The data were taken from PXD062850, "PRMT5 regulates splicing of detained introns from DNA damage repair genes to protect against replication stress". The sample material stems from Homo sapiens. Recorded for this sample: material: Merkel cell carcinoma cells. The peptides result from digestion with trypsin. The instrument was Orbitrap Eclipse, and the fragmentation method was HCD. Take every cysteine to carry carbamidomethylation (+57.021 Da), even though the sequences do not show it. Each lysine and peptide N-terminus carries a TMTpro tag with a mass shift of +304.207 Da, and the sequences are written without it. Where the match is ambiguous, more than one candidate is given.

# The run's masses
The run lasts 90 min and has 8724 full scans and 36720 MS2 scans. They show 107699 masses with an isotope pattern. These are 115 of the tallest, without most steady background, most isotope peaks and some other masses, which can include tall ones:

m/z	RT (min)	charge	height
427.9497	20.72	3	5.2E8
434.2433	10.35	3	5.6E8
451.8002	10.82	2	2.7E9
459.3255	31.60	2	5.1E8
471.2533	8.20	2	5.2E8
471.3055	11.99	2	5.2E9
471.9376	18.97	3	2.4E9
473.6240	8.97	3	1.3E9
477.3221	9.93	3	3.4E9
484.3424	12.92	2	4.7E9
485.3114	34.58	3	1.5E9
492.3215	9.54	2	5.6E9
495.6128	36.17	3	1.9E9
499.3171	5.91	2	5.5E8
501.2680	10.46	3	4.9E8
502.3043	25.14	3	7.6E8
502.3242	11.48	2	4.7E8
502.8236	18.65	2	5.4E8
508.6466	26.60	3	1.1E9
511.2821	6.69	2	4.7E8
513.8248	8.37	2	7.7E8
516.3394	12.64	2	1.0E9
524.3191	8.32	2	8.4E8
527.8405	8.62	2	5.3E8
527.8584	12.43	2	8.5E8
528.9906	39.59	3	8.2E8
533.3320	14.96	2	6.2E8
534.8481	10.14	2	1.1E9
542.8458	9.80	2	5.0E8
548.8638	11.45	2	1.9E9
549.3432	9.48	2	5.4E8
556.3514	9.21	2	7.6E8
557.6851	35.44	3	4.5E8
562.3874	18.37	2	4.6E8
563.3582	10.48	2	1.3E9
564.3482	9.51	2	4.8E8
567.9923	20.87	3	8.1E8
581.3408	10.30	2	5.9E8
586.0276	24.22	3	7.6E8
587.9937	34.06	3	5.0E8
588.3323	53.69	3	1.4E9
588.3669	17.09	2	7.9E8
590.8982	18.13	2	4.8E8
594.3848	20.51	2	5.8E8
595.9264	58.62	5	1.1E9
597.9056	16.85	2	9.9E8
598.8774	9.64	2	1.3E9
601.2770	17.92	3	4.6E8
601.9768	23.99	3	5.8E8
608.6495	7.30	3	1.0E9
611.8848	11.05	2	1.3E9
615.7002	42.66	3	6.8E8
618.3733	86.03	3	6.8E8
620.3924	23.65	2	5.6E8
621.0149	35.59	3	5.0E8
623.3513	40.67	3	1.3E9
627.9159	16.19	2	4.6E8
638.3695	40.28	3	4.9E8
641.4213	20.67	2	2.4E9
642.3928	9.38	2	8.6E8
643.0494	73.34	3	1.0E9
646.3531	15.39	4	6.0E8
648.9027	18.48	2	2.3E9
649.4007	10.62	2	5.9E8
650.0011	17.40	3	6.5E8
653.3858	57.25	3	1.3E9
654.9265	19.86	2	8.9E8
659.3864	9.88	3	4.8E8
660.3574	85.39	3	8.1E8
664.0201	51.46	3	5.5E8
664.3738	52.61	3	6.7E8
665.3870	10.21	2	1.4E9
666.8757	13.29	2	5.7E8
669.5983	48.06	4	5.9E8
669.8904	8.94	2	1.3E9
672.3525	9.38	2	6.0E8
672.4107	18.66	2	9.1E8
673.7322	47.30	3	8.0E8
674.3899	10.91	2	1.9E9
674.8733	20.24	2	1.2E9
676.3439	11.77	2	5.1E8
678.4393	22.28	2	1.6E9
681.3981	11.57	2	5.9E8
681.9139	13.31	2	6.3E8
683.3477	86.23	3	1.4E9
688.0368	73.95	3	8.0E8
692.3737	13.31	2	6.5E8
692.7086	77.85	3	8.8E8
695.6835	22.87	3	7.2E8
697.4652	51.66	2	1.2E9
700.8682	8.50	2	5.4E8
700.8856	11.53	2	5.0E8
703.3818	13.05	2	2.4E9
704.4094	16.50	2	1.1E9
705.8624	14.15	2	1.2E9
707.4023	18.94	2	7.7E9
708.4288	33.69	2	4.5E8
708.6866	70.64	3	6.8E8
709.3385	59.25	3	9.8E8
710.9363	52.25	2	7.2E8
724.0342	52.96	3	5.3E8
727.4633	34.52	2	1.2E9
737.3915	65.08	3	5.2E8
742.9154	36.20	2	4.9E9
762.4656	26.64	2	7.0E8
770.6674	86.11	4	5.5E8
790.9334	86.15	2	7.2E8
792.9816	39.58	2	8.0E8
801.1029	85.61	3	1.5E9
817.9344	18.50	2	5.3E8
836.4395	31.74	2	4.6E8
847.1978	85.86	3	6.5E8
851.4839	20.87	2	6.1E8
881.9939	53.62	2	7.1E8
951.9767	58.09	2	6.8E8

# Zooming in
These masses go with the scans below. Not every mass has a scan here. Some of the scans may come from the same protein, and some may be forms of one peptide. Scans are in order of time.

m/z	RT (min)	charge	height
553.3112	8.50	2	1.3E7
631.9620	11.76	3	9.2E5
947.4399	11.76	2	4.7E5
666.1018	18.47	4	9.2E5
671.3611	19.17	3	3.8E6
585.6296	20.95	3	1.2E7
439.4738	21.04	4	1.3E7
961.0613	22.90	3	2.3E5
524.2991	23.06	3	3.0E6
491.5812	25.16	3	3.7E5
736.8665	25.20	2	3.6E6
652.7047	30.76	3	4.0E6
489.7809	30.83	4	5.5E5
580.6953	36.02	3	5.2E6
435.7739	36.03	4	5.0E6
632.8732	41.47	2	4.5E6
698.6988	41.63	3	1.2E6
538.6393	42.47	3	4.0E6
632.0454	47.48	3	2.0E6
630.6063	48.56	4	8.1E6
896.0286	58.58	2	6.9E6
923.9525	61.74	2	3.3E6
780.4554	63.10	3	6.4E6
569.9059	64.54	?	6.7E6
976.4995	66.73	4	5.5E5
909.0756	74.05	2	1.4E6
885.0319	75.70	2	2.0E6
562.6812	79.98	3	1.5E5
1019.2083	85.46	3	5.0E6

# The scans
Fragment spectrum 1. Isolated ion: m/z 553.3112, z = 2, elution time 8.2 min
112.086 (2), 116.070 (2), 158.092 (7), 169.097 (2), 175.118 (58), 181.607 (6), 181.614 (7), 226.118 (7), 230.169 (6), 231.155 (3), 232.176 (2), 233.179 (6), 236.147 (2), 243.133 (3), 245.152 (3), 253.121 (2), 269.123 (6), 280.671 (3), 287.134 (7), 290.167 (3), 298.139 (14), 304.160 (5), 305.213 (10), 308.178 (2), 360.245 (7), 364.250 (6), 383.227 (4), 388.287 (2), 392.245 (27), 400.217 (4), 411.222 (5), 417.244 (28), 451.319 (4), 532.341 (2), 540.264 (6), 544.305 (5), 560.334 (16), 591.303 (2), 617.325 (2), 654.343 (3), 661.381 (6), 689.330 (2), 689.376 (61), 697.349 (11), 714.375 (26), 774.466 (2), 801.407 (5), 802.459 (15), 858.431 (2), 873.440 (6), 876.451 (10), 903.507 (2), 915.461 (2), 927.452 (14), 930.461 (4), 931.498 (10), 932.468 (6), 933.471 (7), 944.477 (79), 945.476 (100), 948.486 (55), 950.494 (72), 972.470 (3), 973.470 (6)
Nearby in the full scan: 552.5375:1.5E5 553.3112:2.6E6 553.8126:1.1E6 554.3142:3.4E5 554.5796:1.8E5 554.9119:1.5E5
Annotation: y1 = 175.118, y2 = 304.160, y3 = 417.244, y5 = 617.325, y6 = 714.375, b1 = 392.245, b3 = 560.334, b4 = 689.376, b5 = 802.459, b6 = 931.498, y1-NH3 = 158.092, y2-NH3 = 287.134, y3-NH3 = 400.217, y6-NH3 = 697.349, a1 = 364.250, a3 = 532.341, a4 = 661.381, a5 = 774.466, a6 = 903.507, precursor-H2O²⁺ = 544.305, internal PAE = 298.139, internal PAEI = 411.222, internal PAEIE = 540.264, immonium R-NH3 = 112.086, whole tag = 305.213
Call: SPAEIER [99%]
From: Xaa-Pro aminopeptidase 3 (XPNPEP3, Q9NQH7)

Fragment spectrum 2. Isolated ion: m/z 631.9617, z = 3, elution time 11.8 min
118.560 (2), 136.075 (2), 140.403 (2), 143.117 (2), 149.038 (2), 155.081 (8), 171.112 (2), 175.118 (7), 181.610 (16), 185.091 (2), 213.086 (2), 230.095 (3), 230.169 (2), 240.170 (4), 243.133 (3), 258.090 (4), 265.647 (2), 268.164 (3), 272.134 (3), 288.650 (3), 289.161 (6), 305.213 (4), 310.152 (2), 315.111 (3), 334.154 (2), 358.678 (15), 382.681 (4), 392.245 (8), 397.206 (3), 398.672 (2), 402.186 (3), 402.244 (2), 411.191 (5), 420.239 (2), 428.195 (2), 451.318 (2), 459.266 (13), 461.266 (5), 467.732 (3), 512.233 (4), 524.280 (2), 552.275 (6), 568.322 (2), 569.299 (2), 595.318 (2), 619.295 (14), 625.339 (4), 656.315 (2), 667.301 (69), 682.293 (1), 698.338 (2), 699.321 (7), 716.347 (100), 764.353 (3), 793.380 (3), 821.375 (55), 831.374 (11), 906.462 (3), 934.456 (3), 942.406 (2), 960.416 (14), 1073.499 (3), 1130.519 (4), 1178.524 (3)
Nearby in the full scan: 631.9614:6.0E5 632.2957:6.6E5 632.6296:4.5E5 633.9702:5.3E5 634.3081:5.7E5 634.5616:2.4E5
Annotation: y1 = 175.118, y2 = 289.161, y3 = 402.244, y4 = 459.266, y5 = 619.295, y5²⁺ = 310.152, y6 = 716.347, y6²⁺ = 358.678, y7 = 831.374, y8 = 960.416, y9 = 1073.499, y10 = 1130.519, b1 = 392.245, b2 = 552.275, b3 = 667.301, b4 = 764.353, b5 = 821.375, b6 = 934.456, b8 = 1178.524, y2-NH3 = 272.134, y6-NH3 = 699.321, y8-H2O = 942.406, a2 = 524.280, a5 = 793.380, a6 = 906.462, internal GL-CO = 143.117, internal PG = 155.081, internal GL = 171.112, internal DP-CO = 185.091, internal DP = 213.086, internal PC-CO = 230.095, internal LE = 243.133, internal PC = 258.090, internal PGL = 268.164, internal PCG = 315.111, internal PGLE = 397.206, internal PCGL = 428.195, internal PGLED = 512.233, whole tag = 305.213
Call: SCDPGLEDPCGLNR [99%]
From: Exportin-5 (XPO5, Q9HAV4)

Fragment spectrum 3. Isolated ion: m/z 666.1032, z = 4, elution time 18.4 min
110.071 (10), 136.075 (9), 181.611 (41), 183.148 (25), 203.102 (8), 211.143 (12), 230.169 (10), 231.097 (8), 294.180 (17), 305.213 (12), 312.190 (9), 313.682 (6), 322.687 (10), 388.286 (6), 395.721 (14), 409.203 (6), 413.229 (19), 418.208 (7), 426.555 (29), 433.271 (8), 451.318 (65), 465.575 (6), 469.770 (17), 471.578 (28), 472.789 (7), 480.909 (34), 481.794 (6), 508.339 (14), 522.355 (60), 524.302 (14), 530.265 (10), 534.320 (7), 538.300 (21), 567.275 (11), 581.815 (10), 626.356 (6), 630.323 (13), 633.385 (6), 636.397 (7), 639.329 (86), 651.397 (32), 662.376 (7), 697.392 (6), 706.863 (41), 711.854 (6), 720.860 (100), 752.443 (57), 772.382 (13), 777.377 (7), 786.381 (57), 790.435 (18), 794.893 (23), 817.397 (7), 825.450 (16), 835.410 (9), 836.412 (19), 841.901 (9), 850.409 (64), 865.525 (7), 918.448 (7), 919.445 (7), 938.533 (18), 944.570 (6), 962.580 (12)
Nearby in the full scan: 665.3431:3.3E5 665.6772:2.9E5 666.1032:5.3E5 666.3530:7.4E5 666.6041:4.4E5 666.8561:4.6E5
Annotation: y1 = 451.318, y2 = 522.355, y3 = 651.397, y4 = 752.443, y5 = 865.525, y5²⁺ = 433.271, y6 = 962.580, y6²⁺ = 481.794, b3 = 626.356, b3²⁺ = 313.682, b4 = 697.392, b5 = 825.450, b5²⁺ = 413.229, b6 = 938.533, b6²⁺ = 469.770, b7²⁺ = 538.300, b8²⁺ = 581.815, b9²⁺ = 639.329, b9³⁺ = 426.555, b10²⁺ = 720.860, b10³⁺ = 480.909, b11²⁺ = 786.381, b12²⁺ = 850.409, b12³⁺ = 567.275, y3-H2O = 633.385, y6-H2O = 944.570, y6-H2O²⁺ = 472.789, b9-H2O²⁺ = 630.323, b10-H2O²⁺ = 711.854, b11-H2O²⁺ = 777.377, b12-NH3²⁺ = 841.901, internal PL-CO = 183.148, internal TE-CO = 203.102, internal PL = 211.143, internal TE = 231.097, internal PLT-H2O = 294.180, internal PLT = 312.190, immonium H = 110.071, immonium Y = 136.075, whole tag = 305.213
Call: PSHAQLHSDYMQPLTEAK [99%]
From: Xaa-Pro aminopeptidase 3 (XPNPEP3, Q9NQH7)

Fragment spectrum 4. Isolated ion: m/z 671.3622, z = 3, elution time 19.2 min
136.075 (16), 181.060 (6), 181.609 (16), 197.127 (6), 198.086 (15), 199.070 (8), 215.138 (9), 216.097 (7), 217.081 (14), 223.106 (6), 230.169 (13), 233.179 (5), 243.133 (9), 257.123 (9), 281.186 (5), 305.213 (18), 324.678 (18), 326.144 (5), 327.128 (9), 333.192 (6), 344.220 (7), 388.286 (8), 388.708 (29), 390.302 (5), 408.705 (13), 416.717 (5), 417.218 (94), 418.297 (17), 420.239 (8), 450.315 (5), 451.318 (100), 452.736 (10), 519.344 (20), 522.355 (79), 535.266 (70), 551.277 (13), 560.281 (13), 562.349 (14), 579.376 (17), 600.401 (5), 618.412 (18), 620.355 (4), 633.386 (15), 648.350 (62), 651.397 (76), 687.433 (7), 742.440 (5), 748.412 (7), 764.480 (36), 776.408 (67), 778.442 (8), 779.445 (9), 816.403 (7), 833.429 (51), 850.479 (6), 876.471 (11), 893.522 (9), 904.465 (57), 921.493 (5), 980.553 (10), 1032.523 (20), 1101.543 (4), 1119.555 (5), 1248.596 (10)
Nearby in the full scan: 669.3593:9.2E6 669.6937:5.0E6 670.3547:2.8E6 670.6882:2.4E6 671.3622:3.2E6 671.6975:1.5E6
Annotation: y1 = 451.318, y2 = 522.355, y3 = 651.397, y4 = 764.480, y5 = 893.522, y6 = 980.553, b1 = 420.239, b2 = 535.266, b3 = 648.350, b4 = 776.408, b5 = 833.429, b6 = 904.465, b7 = 1032.523, b8 = 1119.555, b9 = 1248.596, y3-H2O = 633.386, b5-NH3 = 816.403, b8-H2O = 1101.543, a3 = 620.355, a4 = 748.412, a6 = 876.471, internal QS-H2O = 198.086, internal SE-H2O = 199.070, internal EI-CO = 215.138, internal QS = 216.097, internal SE = 217.081, internal EI = 243.133, internal QGA = 257.123, whole tag = 305.213
Call: DDLQGAQSEIEAK [99%]
From: Sarcolemmal membrane-associated protein (SLMAP, Q14BN4)

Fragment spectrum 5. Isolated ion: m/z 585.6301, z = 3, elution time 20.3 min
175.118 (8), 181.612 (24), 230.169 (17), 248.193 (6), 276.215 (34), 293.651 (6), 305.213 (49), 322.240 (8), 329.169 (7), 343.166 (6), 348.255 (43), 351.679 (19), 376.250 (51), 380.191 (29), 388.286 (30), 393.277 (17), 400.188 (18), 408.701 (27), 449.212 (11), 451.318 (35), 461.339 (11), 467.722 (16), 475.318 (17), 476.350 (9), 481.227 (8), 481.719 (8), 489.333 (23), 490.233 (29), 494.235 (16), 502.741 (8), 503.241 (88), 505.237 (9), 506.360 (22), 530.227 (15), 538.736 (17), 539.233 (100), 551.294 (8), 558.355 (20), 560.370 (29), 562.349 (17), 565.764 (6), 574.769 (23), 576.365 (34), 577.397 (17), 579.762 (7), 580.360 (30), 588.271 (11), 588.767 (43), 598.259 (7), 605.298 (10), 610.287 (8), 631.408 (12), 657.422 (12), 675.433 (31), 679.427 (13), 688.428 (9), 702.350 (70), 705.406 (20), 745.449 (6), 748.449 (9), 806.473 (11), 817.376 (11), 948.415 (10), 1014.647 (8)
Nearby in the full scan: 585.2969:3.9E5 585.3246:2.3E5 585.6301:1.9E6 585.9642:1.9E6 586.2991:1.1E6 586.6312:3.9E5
Annotation: y1 = 175.118, y5 = 605.298, y6 = 702.350, y6²⁺ = 351.679, y7 = 817.376, y8 = 948.415, b1 = 376.250, b2 = 475.318, b3 = 576.365, b4 = 675.433, b5 = 806.473, y5-NH3 = 588.271, y6-NH3²⁺ = 343.166, y7-H2O²⁺ = 400.188, b3-H2O = 558.355, b4-H2O = 657.422, a1 = 348.255, whole tag = 305.213
Call: AVTVMMDPNSTQR isolated at M+1 [90%]
From: Exportin-5 (XPO5, Q9HAV4)

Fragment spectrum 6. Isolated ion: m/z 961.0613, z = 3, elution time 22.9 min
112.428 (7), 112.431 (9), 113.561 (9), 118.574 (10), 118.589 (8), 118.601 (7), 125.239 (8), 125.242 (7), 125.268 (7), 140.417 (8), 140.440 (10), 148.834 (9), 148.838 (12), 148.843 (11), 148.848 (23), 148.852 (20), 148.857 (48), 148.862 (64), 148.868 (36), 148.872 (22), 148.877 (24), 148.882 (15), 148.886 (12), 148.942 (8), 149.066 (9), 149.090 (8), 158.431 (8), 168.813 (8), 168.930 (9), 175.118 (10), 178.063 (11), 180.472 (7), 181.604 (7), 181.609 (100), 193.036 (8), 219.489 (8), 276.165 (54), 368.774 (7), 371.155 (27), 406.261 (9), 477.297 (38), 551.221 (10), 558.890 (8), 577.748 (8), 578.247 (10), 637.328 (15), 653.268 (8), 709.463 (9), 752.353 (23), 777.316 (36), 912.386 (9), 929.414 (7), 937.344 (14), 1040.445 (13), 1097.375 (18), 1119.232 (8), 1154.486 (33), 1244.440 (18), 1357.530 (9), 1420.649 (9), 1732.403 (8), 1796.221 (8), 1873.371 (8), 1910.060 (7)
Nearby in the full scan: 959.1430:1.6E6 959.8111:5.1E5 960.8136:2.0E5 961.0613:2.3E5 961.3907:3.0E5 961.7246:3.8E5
Annotation: y1 = 175.118, y2 = 276.165, y4 = 551.221, y6 = 777.316, y7 = 937.344, y8 = 1097.375, y9 = 1244.440, y10 = 1357.530, b1 = 406.261, b2 = 477.297, b3 = 637.328, b4 = 752.353, b5 = 912.386, b6 = 1040.445, b7 = 1154.486, internal PSAD = 371.155
Call: TACDCQNPSADLFCCPECDTR [99%]
From: Protein kinase C-binding protein NELL1 (NELL1, Q92832)

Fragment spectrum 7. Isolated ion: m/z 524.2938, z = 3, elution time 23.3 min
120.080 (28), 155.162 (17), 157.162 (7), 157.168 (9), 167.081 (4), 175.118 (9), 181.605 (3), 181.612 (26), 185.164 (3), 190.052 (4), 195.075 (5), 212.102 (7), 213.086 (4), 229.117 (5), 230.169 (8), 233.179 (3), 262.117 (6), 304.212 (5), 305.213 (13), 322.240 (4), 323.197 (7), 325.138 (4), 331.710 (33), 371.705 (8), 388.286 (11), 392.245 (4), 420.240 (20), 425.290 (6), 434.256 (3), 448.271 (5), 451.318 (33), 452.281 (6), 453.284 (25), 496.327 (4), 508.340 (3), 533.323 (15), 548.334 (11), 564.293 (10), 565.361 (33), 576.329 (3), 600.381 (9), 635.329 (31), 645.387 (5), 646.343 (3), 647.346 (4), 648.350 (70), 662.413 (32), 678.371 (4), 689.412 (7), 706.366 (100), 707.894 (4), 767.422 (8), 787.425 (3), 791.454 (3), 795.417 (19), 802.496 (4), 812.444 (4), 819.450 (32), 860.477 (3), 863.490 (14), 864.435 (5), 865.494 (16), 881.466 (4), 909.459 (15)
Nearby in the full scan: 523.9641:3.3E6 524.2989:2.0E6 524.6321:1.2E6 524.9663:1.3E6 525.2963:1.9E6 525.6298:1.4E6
Annotation: y1 = 451.318, y2 = 565.361, y3 = 662.413, y3²⁺ = 331.710, b1 = 420.240, b2 = 533.323, b3 = 648.350, b4 = 795.417, b5 = 909.459, y2-NH3 = 548.334, y3-NH3 = 645.387, y3-NH3²⁺ = 323.197, a1 = 392.245, a4 = 767.422, a5 = 881.466, internal NP = 212.102, internal LD = 229.117, internal FN = 262.117, immonium F = 120.080, whole tag = 305.213
Call: DLDFNPNK [99%]
From: EARP and GARP complex-interacting protein 1 (EIPR1, Q53HC9)

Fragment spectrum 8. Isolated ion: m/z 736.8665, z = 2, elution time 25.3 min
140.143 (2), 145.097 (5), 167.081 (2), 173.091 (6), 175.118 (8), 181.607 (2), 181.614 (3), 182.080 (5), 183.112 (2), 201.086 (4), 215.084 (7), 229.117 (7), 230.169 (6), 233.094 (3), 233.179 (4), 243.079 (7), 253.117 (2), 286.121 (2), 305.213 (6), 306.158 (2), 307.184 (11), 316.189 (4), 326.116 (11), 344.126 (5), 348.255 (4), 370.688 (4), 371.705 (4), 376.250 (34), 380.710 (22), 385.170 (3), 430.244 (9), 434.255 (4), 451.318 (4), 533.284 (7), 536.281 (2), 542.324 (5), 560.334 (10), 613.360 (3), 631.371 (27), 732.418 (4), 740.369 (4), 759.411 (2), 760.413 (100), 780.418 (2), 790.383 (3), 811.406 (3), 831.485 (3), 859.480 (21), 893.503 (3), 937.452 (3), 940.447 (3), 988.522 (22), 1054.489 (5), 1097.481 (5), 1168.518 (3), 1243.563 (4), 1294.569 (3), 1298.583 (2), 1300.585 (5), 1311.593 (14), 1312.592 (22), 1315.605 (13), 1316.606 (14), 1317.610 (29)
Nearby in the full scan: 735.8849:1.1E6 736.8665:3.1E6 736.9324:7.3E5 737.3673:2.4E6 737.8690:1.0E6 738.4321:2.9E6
Annotation: y1 = 175.118, y2 = 306.158, y4 = 533.284, y7 = 790.383, y8 = 937.452, y9 = 1097.481, b1 = 376.250, b2 = 536.281, b4 = 740.369, b5 = 811.406, b6 = 940.447, b7 = 1054.489, a1 = 348.255, whole tag = 305.213
Call: ACFGAENLMR [99%]
From: Guanine nucleotide-binding protein-like 3-like protein (GNL3L, Q9NVN8)

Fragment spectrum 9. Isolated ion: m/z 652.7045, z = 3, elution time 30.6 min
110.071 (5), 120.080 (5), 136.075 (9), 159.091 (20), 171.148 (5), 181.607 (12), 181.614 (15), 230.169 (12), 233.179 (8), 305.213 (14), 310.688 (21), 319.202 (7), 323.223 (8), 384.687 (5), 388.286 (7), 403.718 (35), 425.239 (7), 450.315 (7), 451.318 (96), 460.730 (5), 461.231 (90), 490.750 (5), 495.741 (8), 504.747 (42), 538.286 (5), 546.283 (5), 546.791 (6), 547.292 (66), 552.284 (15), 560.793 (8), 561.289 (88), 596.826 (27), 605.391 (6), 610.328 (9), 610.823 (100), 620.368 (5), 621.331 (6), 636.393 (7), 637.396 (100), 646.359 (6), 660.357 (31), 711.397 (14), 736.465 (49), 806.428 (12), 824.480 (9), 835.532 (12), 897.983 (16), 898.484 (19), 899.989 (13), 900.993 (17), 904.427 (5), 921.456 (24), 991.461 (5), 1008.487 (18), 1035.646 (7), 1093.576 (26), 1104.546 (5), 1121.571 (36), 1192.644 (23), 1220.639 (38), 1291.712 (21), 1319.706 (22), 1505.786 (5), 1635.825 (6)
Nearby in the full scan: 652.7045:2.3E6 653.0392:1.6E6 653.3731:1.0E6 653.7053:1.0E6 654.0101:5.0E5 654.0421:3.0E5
Annotation: y1 = 451.318, y2 = 637.396, y2²⁺ = 319.202, y3 = 736.465, y4 = 835.532, y6 = 1035.646, b4 = 806.428, b4²⁺ = 403.718, b5 = 921.456, b5²⁺ = 461.231, b6 = 1008.487, b6²⁺ = 504.747, b7 = 1121.571, b7²⁺ = 561.289, b8 = 1220.639, b8²⁺ = 610.823, b9 = 1319.706, b9²⁺ = 660.357, b10 = 1505.786, y2-NH3 = 620.368, y2-NH3²⁺ = 310.688, b5-NH3 = 904.427, b6-NH3 = 991.461, b6-H2O²⁺ = 495.741, b7-NH3 = 1104.546, b7-H2O²⁺ = 552.284, a7 = 1093.576, a8 = 1192.644, a9 = 1291.712, immonium W = 159.091, whole tag = 305.213
Call: RTEDDSLVVWK [99%]
From: Serine/threonine-protein kinase Nek9 (NEK9, Q8TD19)

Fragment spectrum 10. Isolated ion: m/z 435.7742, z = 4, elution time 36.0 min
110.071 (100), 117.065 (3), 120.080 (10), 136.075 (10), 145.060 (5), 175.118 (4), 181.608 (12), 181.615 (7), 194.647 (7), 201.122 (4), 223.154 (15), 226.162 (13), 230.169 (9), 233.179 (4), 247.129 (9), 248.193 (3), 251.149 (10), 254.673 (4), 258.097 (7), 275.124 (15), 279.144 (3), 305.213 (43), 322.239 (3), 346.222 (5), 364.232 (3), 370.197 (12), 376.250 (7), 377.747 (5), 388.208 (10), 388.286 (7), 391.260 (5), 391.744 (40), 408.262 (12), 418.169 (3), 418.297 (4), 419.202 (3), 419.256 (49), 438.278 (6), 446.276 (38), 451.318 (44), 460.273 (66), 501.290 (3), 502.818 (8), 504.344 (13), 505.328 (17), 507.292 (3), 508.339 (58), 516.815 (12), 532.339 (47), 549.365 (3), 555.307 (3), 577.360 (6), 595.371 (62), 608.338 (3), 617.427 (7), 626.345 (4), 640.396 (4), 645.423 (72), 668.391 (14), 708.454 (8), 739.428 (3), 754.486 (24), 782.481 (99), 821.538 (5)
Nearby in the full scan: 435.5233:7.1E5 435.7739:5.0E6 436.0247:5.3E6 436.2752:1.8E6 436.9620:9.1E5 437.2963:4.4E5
Annotation: y1 = 451.318, y1²⁺ = 226.162, y2 = 508.339, y2²⁺ = 254.673, y3 = 595.371, y4 = 708.454, y5 = 821.538, b1 = 419.256, b2 = 532.339, b3 = 645.423, b4 = 782.481, b4²⁺ = 391.744, b5²⁺ = 460.273, b6²⁺ = 516.815, y3-H2O = 577.360, a1 = 391.260, a2 = 504.344, a3 = 617.427, a4 = 754.486, internal SG-CO = 117.065, internal SG = 145.060, internal LS = 201.122, internal LH-CO = 223.154, internal HH-CO = 247.129, internal LH = 251.149, internal HH = 275.124, internal LLH = 364.232, internal LHH = 388.208, internal LLHH = 501.290, immonium H = 110.071, whole tag = 305.213
Call: NLLHHILSGK [99%]
From: Phosphorylase b kinase regulatory subunit alpha, liver isoform (PHKA2, P46019) (or a close relative)

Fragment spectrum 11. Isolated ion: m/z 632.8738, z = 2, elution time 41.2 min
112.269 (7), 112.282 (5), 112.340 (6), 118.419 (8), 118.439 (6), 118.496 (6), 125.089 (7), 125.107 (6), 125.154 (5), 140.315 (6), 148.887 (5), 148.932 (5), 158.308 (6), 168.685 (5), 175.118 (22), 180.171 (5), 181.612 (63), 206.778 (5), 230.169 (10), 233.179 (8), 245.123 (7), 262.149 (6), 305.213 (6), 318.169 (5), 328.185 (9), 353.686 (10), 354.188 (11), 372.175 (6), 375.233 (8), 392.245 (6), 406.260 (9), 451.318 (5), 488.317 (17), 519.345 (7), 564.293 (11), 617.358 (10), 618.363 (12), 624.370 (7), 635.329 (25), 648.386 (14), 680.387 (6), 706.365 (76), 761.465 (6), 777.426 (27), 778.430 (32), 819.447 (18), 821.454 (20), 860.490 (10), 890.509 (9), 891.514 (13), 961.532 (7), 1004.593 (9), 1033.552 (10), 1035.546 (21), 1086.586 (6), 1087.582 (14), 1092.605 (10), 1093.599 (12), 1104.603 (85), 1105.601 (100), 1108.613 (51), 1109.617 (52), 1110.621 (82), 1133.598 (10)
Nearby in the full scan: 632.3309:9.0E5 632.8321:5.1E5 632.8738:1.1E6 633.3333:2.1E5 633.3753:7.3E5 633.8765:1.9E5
Annotation: y1 = 175.118, y2 = 262.149, y3 = 375.233, y4 = 488.317, y5 = 617.358, b1 = 406.260, b2 = 519.345, b3 = 648.386, b4 = 777.426, b5 = 890.509, y2-NH3 = 245.123, whole tag = 305.213
Call: TLEEILSR [90%]
From: Dual specificity testis-specific protein kinase 2 (TESK2, Q96S53)

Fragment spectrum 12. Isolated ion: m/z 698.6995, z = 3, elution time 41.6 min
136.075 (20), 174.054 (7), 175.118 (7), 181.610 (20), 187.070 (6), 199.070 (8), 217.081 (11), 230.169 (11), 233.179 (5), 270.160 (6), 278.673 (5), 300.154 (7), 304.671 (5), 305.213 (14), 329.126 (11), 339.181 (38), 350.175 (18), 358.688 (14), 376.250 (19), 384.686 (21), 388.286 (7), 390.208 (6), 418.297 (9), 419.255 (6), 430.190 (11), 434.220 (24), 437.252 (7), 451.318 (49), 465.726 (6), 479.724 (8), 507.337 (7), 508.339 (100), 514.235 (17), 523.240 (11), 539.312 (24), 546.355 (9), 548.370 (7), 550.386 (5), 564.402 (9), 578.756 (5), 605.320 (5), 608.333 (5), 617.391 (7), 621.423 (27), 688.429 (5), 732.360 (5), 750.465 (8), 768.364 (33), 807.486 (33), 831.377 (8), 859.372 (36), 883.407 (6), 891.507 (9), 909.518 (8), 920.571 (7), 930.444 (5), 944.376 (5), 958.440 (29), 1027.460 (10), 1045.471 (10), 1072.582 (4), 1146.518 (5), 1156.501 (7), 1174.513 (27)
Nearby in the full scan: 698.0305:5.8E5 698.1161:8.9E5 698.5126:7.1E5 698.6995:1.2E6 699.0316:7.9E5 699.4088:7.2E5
Annotation: y1 = 451.318, y2 = 508.339, y3 = 621.423, y4 = 750.465, y5 = 807.486, y6 = 920.571, b1 = 376.250, b2 = 539.312, b4 = 859.372, b5 = 958.440, b6 = 1045.471, b7 = 1174.513, b6-H2O = 1027.460, b7-H2O = 1156.501, a4 = 831.377, a5 = 930.444, a7 = 1146.518, internal GE = 187.070, internal SE-H2O = 199.070, internal SE = 217.081, internal ELG = 300.154, immonium Y = 136.075, whole tag = 305.213
Call: AYCCVSELGELGK [99%]
From: V-type proton ATPase 116 kDa subunit a 1 (ATP6V0A1, Q93050)

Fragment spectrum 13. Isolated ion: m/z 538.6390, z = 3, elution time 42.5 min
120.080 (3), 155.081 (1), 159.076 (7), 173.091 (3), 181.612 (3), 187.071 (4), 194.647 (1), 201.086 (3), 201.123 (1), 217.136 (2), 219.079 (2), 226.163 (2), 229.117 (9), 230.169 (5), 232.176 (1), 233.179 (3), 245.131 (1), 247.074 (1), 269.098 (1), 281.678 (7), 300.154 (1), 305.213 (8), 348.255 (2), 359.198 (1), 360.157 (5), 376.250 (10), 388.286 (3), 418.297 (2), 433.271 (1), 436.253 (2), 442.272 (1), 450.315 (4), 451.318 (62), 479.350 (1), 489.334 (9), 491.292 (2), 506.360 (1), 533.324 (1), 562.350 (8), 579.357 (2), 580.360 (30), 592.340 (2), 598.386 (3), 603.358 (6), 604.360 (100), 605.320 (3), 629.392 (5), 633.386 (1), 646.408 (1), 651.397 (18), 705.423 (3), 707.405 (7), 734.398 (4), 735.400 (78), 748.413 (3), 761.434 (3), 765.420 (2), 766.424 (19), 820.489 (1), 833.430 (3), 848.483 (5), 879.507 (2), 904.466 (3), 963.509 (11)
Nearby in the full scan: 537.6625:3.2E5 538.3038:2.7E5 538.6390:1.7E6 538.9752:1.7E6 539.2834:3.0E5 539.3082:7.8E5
Annotation: y1 = 451.318, y1²⁺ = 226.163, y2 = 580.360, y3 = 651.397, y4 = 766.424, y5 = 879.507, b1 = 376.250, b2 = 489.334, b3 = 604.360, b4 = 735.400, b5 = 848.483, b6 = 963.509, y2-H2O = 562.350, y2-H2O²⁺ = 281.678, y3-H2O = 633.386, y4-H2O = 748.413, a1 = 348.255, a4 = 707.405, a5 = 820.489, internal DA-CO = 159.076, internal AE-CO = 173.091, internal DA = 187.071, internal AE = 201.086, internal LD-CO = 201.123, internal ML-CO = 217.136, internal DM-CO = 219.079, internal LD = 229.117, internal ML = 245.131, internal DM = 247.074, internal LDA = 300.154, internal LDM = 360.157, whole tag = 305.213
Call: ALDMLDAEK [99%]
From: Exportin-5 (XPO5, Q9HAV4)

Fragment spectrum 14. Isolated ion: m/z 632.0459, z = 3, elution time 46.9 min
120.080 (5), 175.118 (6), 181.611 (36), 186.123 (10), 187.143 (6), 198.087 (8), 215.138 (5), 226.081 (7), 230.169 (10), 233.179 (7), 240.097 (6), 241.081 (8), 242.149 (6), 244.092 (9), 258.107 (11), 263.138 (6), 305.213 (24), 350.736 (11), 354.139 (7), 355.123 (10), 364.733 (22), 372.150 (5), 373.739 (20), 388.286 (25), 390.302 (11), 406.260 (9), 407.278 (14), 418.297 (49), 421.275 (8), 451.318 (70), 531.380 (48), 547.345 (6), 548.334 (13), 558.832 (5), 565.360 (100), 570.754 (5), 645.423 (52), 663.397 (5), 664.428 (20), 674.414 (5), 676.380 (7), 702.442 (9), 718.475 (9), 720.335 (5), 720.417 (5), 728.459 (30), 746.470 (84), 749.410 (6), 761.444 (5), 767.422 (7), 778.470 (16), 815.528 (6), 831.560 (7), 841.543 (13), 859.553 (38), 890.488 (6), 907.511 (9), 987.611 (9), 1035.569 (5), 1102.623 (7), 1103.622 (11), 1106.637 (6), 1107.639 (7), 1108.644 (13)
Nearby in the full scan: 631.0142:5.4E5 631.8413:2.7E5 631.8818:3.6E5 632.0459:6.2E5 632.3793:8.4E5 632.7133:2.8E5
Annotation: y1 = 451.318, y2 = 565.360, y3 = 664.428, y4 = 778.470, y5 = 907.511, y6 = 1035.569, b1 = 418.297, b2 = 531.380, b3 = 645.423, b4 = 746.470, b5 = 859.553, b6 = 987.611, y2-NH3 = 548.334, y4-NH3 = 761.444, y5-NH3 = 890.488, b4-H2O = 728.459, b5-H2O = 841.543, a1 = 390.302, a4 = 718.475, a5 = 831.560, internal TL-CO = 187.143, internal TL = 215.138, internal EN-H2O = 226.081, internal QE-H2O = 240.097, internal LQ = 242.149, internal EN = 244.092, internal QE = 258.107, internal QEN-H2O = 354.139, internal QEN = 372.150, whole tag = 305.213
Call: LLNTLQENVNK [99%]
From: Exportin-5 (XPO5, Q9HAV4)

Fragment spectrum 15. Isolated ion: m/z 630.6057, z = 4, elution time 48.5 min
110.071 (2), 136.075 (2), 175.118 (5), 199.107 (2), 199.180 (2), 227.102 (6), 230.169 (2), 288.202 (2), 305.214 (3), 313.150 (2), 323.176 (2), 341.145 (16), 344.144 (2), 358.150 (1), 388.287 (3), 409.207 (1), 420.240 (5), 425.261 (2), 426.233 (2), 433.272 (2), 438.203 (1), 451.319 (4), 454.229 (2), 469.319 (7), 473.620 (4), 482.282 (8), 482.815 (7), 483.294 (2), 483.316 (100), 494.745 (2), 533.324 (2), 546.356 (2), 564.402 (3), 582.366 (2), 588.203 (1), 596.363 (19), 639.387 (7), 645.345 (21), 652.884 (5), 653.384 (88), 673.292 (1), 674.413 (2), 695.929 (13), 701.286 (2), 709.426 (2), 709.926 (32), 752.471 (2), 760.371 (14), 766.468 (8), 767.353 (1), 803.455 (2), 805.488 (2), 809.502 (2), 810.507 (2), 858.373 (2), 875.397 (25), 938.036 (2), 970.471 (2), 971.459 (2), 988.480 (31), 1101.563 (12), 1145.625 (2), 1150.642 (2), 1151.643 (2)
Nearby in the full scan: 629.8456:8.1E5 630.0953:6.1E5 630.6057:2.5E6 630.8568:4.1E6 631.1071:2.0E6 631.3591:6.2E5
Annotation: y1 = 175.118, y2 = 288.202, y3 = 425.261, y4 = 482.282, y5 = 645.345, y5²⁺ = 323.176, y6 = 760.371, y7 = 875.397, y7²⁺ = 438.203, y8 = 988.480, y8²⁺ = 494.745, y9 = 1101.563, b1 = 420.240, b2 = 533.324, b3²⁺ = 483.316, b5²⁺ = 596.363, b6²⁺ = 653.384, b7²⁺ = 709.926, b8²⁺ = 766.468, b11²⁺ = 938.036, y7-NH3 = 858.373, y8-H2O = 970.471, y8-NH3 = 971.459, internal PE-CO = 199.107, internal PE = 227.102, internal PEN = 341.145, internal LDD = 344.144, internal YGH = 358.150, internal PENI = 454.229, immonium H = 110.071, immonium Y = 136.075, whole tag = 305.214
Call: DLKPENILLDDYGHIR [99%]
From: G protein-coupled receptor kinase 5 (GRK5, P34947)

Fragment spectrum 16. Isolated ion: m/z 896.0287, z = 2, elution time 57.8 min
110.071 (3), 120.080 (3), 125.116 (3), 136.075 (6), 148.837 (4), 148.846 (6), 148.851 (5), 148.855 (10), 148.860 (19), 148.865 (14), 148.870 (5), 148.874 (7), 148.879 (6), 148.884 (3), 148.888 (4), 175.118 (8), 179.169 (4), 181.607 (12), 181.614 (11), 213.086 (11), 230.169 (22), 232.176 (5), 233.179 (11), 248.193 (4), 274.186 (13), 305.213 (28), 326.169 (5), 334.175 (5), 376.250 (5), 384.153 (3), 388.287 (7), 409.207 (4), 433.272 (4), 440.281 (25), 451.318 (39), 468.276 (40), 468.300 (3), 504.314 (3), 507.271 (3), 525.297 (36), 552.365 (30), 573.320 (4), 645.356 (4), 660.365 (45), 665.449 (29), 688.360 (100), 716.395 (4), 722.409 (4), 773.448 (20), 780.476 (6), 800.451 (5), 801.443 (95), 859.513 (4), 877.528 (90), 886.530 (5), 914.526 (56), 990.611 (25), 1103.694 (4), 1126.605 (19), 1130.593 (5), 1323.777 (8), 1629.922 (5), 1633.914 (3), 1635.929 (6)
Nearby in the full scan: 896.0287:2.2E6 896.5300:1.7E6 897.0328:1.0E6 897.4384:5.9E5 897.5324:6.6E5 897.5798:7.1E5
Annotation: y1 = 451.318, y2 = 552.365, y3 = 665.449, y4 = 780.476, y5 = 877.528, y6 = 990.611, y7 = 1103.694, y9 = 1323.777, b1 = 468.276, b2 = 525.297, b3 = 688.360, b4 = 801.443, b5 = 914.526, b7 = 1126.605, y5-H2O = 859.513, a1 = 440.281, a3 = 660.365, a4 = 773.448, a5 = 886.530, internal PD = 213.086, internal LPD = 326.169, internal GYI = 334.175, immonium Y = 136.075, whole tag = 305.213
Call: YGYILPDITK [99%]
From: Large ribosomal subunit protein uL15m (MRPL15, Q9P015)

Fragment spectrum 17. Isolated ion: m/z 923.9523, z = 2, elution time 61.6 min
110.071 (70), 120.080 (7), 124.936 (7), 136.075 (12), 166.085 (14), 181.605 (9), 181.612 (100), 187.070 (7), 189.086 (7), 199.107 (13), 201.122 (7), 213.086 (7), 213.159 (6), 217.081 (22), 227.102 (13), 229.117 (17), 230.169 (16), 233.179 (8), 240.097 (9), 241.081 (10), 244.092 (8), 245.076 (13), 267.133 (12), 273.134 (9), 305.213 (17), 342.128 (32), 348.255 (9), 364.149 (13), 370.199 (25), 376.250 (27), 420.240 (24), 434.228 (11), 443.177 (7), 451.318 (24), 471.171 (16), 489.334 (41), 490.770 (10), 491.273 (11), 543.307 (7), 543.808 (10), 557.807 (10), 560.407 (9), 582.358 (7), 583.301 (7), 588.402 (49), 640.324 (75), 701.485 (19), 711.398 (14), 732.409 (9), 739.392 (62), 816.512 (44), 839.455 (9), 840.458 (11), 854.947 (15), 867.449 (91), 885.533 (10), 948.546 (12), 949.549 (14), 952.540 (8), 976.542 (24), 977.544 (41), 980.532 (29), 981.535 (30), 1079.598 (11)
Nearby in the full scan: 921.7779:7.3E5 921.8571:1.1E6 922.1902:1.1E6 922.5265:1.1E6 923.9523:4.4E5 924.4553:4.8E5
Annotation: y1 = 166.085, y2 = 267.133, b1 = 420.240, b2 = 583.301, b3 = 640.324, b4 = 739.392, b5 = 867.449, b6 = 980.532, b7 = 1079.598, y3-H2O = 364.149, a4 = 711.398, a5 = 839.455, a6 = 952.540, internal GAD = 244.092, immonium F = 120.080, immonium Y = 136.075, whole tag = 305.213, b6 iso1 = 981.535
Call: DYGVQLVEEGADTF [99%]
From: Large ribosomal subunit protein uL15m (MRPL15, Q9P015)

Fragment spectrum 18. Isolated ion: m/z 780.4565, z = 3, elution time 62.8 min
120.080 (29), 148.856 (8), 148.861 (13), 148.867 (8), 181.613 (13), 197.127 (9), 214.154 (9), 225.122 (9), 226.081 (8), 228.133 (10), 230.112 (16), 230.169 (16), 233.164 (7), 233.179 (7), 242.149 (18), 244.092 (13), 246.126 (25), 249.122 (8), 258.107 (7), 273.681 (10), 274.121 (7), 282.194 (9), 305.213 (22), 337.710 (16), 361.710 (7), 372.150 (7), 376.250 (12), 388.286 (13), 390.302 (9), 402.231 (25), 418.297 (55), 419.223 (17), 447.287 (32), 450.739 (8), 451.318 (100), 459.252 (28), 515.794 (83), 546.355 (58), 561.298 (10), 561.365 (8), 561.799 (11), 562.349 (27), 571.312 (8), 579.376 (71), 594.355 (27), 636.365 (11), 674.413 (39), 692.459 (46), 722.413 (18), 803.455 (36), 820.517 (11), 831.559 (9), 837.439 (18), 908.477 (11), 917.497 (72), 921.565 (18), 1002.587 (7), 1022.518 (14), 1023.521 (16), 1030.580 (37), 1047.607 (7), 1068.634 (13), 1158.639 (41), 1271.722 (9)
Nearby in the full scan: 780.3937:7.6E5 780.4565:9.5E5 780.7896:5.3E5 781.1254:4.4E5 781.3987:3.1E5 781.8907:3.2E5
Annotation: y1 = 451.318, y2 = 579.376, y3 = 692.459, y4 = 820.517, y5 = 921.565, y6 = 1068.634, b1 = 418.297, b2 = 546.355, b3 = 674.413, b4 = 803.455, b5 = 917.497, b6 = 1030.580, b7 = 1158.639, b8 = 1271.722, y2-H2O = 561.365, y2-NH3 = 562.349, a1 = 390.302, a6 = 1002.587, internal LQ-CO = 214.154, internal EN-H2O = 226.081, internal NL = 228.133, internal TQ = 230.112, internal LQ = 242.149, internal EN = 244.092, internal FT = 249.122, internal QE = 258.107, internal QEN = 372.150, immonium F = 120.080, whole tag = 305.213
Call: LQQENLQIFTQLQK [99%]
From: Serine/threonine-protein kinase Nek9 (NEK9, Q8TD19)

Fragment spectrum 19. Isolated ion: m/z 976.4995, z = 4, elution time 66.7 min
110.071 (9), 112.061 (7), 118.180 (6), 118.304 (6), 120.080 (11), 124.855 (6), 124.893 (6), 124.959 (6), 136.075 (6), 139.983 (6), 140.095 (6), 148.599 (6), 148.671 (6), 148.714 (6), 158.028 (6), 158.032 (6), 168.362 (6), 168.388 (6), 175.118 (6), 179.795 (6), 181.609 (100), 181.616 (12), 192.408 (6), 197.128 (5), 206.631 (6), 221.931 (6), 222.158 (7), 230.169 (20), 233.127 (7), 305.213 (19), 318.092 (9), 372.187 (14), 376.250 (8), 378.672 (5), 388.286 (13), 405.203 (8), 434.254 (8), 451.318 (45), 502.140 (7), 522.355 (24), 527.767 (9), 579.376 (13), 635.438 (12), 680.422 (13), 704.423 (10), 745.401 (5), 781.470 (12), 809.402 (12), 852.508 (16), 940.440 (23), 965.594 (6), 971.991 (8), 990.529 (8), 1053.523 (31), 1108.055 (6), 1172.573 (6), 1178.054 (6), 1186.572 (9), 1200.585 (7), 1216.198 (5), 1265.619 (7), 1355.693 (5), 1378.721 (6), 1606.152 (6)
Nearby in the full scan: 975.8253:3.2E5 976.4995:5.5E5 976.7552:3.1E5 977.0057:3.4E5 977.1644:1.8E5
Annotation: y1 = 451.318, y2 = 522.355, y3 = 635.438, b6 = 990.529, b9 = 1265.619, b10 = 1378.721, b15²⁺ = 971.991, b16²⁺ = 1053.523, b18²⁺ = 1186.572, b18-NH3²⁺ = 1178.054, immonium H = 110.071, immonium F = 120.080, immonium Y = 136.075, whole tag = 305.213
Call: LGLNQCMSGIINHEAYHEVPYTTSFTLAK [90%]
From: Serine/threonine-protein kinase Nek9 (NEK9, Q8TD19)

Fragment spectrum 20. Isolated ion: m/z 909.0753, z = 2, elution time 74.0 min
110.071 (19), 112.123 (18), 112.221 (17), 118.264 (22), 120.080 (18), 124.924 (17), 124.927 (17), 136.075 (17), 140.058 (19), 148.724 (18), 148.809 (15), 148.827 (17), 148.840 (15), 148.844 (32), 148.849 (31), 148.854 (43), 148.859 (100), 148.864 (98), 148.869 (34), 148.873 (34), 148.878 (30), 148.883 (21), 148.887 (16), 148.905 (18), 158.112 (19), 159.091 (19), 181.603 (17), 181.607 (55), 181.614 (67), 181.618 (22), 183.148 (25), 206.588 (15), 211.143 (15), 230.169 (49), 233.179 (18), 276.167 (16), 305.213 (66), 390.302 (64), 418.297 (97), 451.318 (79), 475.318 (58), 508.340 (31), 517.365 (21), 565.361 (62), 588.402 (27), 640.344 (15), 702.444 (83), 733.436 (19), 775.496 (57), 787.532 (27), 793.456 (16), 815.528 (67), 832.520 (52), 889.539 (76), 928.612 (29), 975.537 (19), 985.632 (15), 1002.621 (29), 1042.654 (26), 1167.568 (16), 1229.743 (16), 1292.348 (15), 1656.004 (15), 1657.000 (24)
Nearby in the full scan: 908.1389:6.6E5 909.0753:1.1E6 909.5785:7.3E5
Annotation: y1 = 451.318, y2 = 508.340, y3 = 565.361, y5 = 775.496, y6 = 832.520, y7 = 889.539, y8 = 1002.621, y10 = 1229.743, b1 = 418.297, b2 = 475.318, b3 = 588.402, b4 = 702.444, b5 = 815.528, b6 = 928.612, b7 = 985.632, b8 = 1042.654, a1 = 390.302, a5 = 787.532, internal PL-CO = 183.148, internal PL = 211.143, whole tag = 305.213
Call: LGINLLGGPLGGK [99%]
From: Serine/threonine-protein kinase Nek9 (NEK9, Q8TD19)

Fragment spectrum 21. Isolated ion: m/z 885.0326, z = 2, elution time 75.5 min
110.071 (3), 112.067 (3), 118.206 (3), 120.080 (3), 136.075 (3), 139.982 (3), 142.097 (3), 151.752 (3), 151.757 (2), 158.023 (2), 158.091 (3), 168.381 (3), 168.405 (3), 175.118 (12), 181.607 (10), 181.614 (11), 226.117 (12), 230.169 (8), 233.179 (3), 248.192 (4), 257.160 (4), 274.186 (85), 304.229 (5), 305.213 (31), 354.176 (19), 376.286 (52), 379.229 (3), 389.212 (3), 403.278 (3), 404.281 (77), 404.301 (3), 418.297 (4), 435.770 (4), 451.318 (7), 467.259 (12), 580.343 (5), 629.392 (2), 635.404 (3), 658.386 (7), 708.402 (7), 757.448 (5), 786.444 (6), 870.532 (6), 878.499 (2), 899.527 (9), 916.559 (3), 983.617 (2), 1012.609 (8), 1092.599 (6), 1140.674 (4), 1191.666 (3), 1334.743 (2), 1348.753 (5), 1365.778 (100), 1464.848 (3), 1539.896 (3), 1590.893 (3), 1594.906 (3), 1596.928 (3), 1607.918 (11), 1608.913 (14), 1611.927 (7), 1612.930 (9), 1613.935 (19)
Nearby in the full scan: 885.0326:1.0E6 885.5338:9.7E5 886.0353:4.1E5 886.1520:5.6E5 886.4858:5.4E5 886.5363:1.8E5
Annotation: y1 = 175.118, y2 = 274.186, y3 = 389.212, y6 = 658.386, y7 = 786.444, y8 = 899.527, y9 = 1012.609, y10 = 1140.674, y12 = 1365.778, b1 = 404.281, b3 = 629.392, b4 = 757.448, b5 = 870.532, b6 = 983.617, y1-NH3 = 158.091, y2-NH3 = 257.160, y12-NH3 = 1348.753, a1 = 376.286, internal PQ = 226.117, internal PQQ = 354.176, internal PQQI = 467.259, internal PQQIL = 580.343, internal PQQILQ = 708.402, whole tag = 305.213
Call: VPQQILQGLVDVR [99%]
From: Monoacylglycerol lipase ABHD6 (ABHD6, Q9BV23)

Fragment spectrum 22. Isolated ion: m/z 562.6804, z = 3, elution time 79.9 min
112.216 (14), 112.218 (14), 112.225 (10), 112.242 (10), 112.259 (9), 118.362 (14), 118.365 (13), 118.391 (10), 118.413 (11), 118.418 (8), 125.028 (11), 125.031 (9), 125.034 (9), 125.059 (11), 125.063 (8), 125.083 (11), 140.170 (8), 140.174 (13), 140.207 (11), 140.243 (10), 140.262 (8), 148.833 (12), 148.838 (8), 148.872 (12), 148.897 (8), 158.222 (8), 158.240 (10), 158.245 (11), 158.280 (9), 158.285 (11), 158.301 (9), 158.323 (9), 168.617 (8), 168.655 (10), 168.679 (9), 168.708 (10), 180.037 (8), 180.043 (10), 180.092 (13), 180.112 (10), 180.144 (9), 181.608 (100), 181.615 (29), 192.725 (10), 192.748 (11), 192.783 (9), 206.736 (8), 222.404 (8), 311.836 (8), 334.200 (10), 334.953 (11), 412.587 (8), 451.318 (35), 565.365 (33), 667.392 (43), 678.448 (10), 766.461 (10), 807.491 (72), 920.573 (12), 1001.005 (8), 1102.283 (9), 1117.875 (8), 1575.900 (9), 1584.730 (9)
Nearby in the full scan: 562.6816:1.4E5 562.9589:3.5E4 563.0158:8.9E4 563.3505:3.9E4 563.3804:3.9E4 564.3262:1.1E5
Annotation: y1 = 451.318, y3 = 667.392, y3²⁺ = 334.200, y4 = 766.461, b2 = 565.365, b3 = 678.448, b4 = 807.491, b5 = 920.573
Call: LFLEIVSEK [99%]
From: Monoacylglycerol lipase ABHD6 (ABHD6, Q9BV23)

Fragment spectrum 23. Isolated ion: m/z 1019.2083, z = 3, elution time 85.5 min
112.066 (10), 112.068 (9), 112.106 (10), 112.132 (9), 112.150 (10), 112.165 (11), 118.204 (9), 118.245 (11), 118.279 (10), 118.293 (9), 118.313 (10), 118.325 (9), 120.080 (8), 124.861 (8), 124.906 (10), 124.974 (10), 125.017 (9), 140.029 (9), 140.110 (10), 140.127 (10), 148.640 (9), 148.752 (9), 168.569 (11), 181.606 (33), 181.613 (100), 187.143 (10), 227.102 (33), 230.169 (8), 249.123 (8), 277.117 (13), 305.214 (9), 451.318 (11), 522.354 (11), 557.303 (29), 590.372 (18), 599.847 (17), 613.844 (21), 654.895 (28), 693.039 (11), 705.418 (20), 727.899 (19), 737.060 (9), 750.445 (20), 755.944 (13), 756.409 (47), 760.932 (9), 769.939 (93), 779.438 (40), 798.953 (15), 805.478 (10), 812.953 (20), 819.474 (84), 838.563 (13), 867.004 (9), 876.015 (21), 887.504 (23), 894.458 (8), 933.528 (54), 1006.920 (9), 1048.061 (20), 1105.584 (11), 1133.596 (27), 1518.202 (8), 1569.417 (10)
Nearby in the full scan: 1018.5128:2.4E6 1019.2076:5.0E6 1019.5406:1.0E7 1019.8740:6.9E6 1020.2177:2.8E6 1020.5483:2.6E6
Annotation: b2 = 838.563, b5²⁺ = 590.372, b6²⁺ = 654.895, b7²⁺ = 705.418, b8²⁺ = 769.939, b9²⁺ = 819.474, b10²⁺ = 876.015, b11²⁺ = 933.528, b13²⁺ = 1048.061, b16²⁺ = 1133.596, y2-H2O = 227.102, b8-H2O²⁺ = 760.932, b10-H2O²⁺ = 867.004, immonium F = 120.080, whole tag = 305.214
Call: TKPMLETEVLDNDGGGLATIFEP [90%]
From: Exportin-5 (XPO5, Q9HAV4)

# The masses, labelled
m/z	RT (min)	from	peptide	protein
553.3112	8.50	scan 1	SPAEIER	XPNPEP3
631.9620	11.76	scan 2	SCDPGLEDPCGLNR	XPO5
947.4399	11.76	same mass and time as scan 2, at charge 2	SCDPGLEDPCGLNR	XPO5
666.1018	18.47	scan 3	PSHAQLHSDYMQPLTEAK	XPNPEP3
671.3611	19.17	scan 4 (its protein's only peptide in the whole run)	DDLQGAQSEIEAK	SLMAP (rests on one peptide)
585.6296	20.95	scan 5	AVTVMMDPNSTQR isolated at M+1	XPO5
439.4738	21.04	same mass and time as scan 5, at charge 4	AVTVMMDPNSTQR isolated at M+1	XPO5
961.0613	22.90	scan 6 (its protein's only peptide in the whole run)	TACDCQNPSADLFCCPECDTR	NELL1 (rests on one peptide)
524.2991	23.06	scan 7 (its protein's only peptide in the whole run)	DLDFNPNK	EIPR1 (rests on one peptide)
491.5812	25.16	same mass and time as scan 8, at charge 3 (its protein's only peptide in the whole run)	ACFGAENLMR	GNL3L (rests on one peptide)
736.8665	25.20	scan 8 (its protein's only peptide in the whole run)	ACFGAENLMR	GNL3L (rests on one peptide)
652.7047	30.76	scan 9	RTEDDSLVVWK	NEK9
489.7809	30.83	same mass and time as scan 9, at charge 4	RTEDDSLVVWK	NEK9
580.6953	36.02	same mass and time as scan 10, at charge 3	NLLHHILSGK	PHKA2 (or a close relative)
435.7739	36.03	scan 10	NLLHHILSGK	PHKA2 (or a close relative)
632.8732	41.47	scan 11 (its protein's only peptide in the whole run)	TLEEILSR	TESK2 (rests on one peptide)
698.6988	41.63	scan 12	AYCCVSELGELGK	ATP6V0A1
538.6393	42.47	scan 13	ALDMLDAEK	XPO5
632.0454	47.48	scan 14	LLNTLQENVNK	XPO5
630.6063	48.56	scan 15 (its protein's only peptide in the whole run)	DLKPENILLDDYGHIR	GRK5 (rests on one peptide)
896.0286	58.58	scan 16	YGYILPDITK	MRPL15
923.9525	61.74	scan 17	DYGVQLVEEGADTF	MRPL15
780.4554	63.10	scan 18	LQQENLQIFTQLQK	NEK9
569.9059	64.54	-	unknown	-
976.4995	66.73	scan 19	LGLNQCMSGIINHEAYHEVPYTTSFTLAK	NEK9
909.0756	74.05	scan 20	LGINLLGGPLGGK	NEK9
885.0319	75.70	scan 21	VPQQILQGLVDVR	ABHD6
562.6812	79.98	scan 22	LFLEIVSEK	ABHD6
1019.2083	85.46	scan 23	TKPMLETEVLDNDGGGLATIFEP	XPO5

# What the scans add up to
- Scans 1 and 3: 2 peptides of Xaa-Pro aminopeptidase 3 (XPNPEP3, Q9NQH7). These scans cover residues 209-226 and 248-254 of its 507 residues.
- Scans 2, 5, 13, 14 and 23: 5 peptides of Exportin-5 (XPO5, Q9HAV4). These scans cover residues 16-28, 193-203, 705-718, 802-810 and 1182-1204 of its 1204 residues.
- Scans 9, 18, 19 and 20: 4 peptides of Serine/threonine-protein kinase Nek9 (NEK9, Q8TD19). These scans cover residues 71-81, 564-592, 638-650 and 916-929 of its 979 residues.
- Scans 16 and 17: 2 peptides of Large ribosomal subunit protein uL15m (MRPL15, Q9P015). These scans cover residues 135-148 and 240-249 of its 296 residues.
- Scans 21 and 22: 2 peptides of Monoacylglycerol lipase ABHD6 (ABHD6, Q9BV23). These scans cover residues 224-236 and 246-254 of its 337 residues.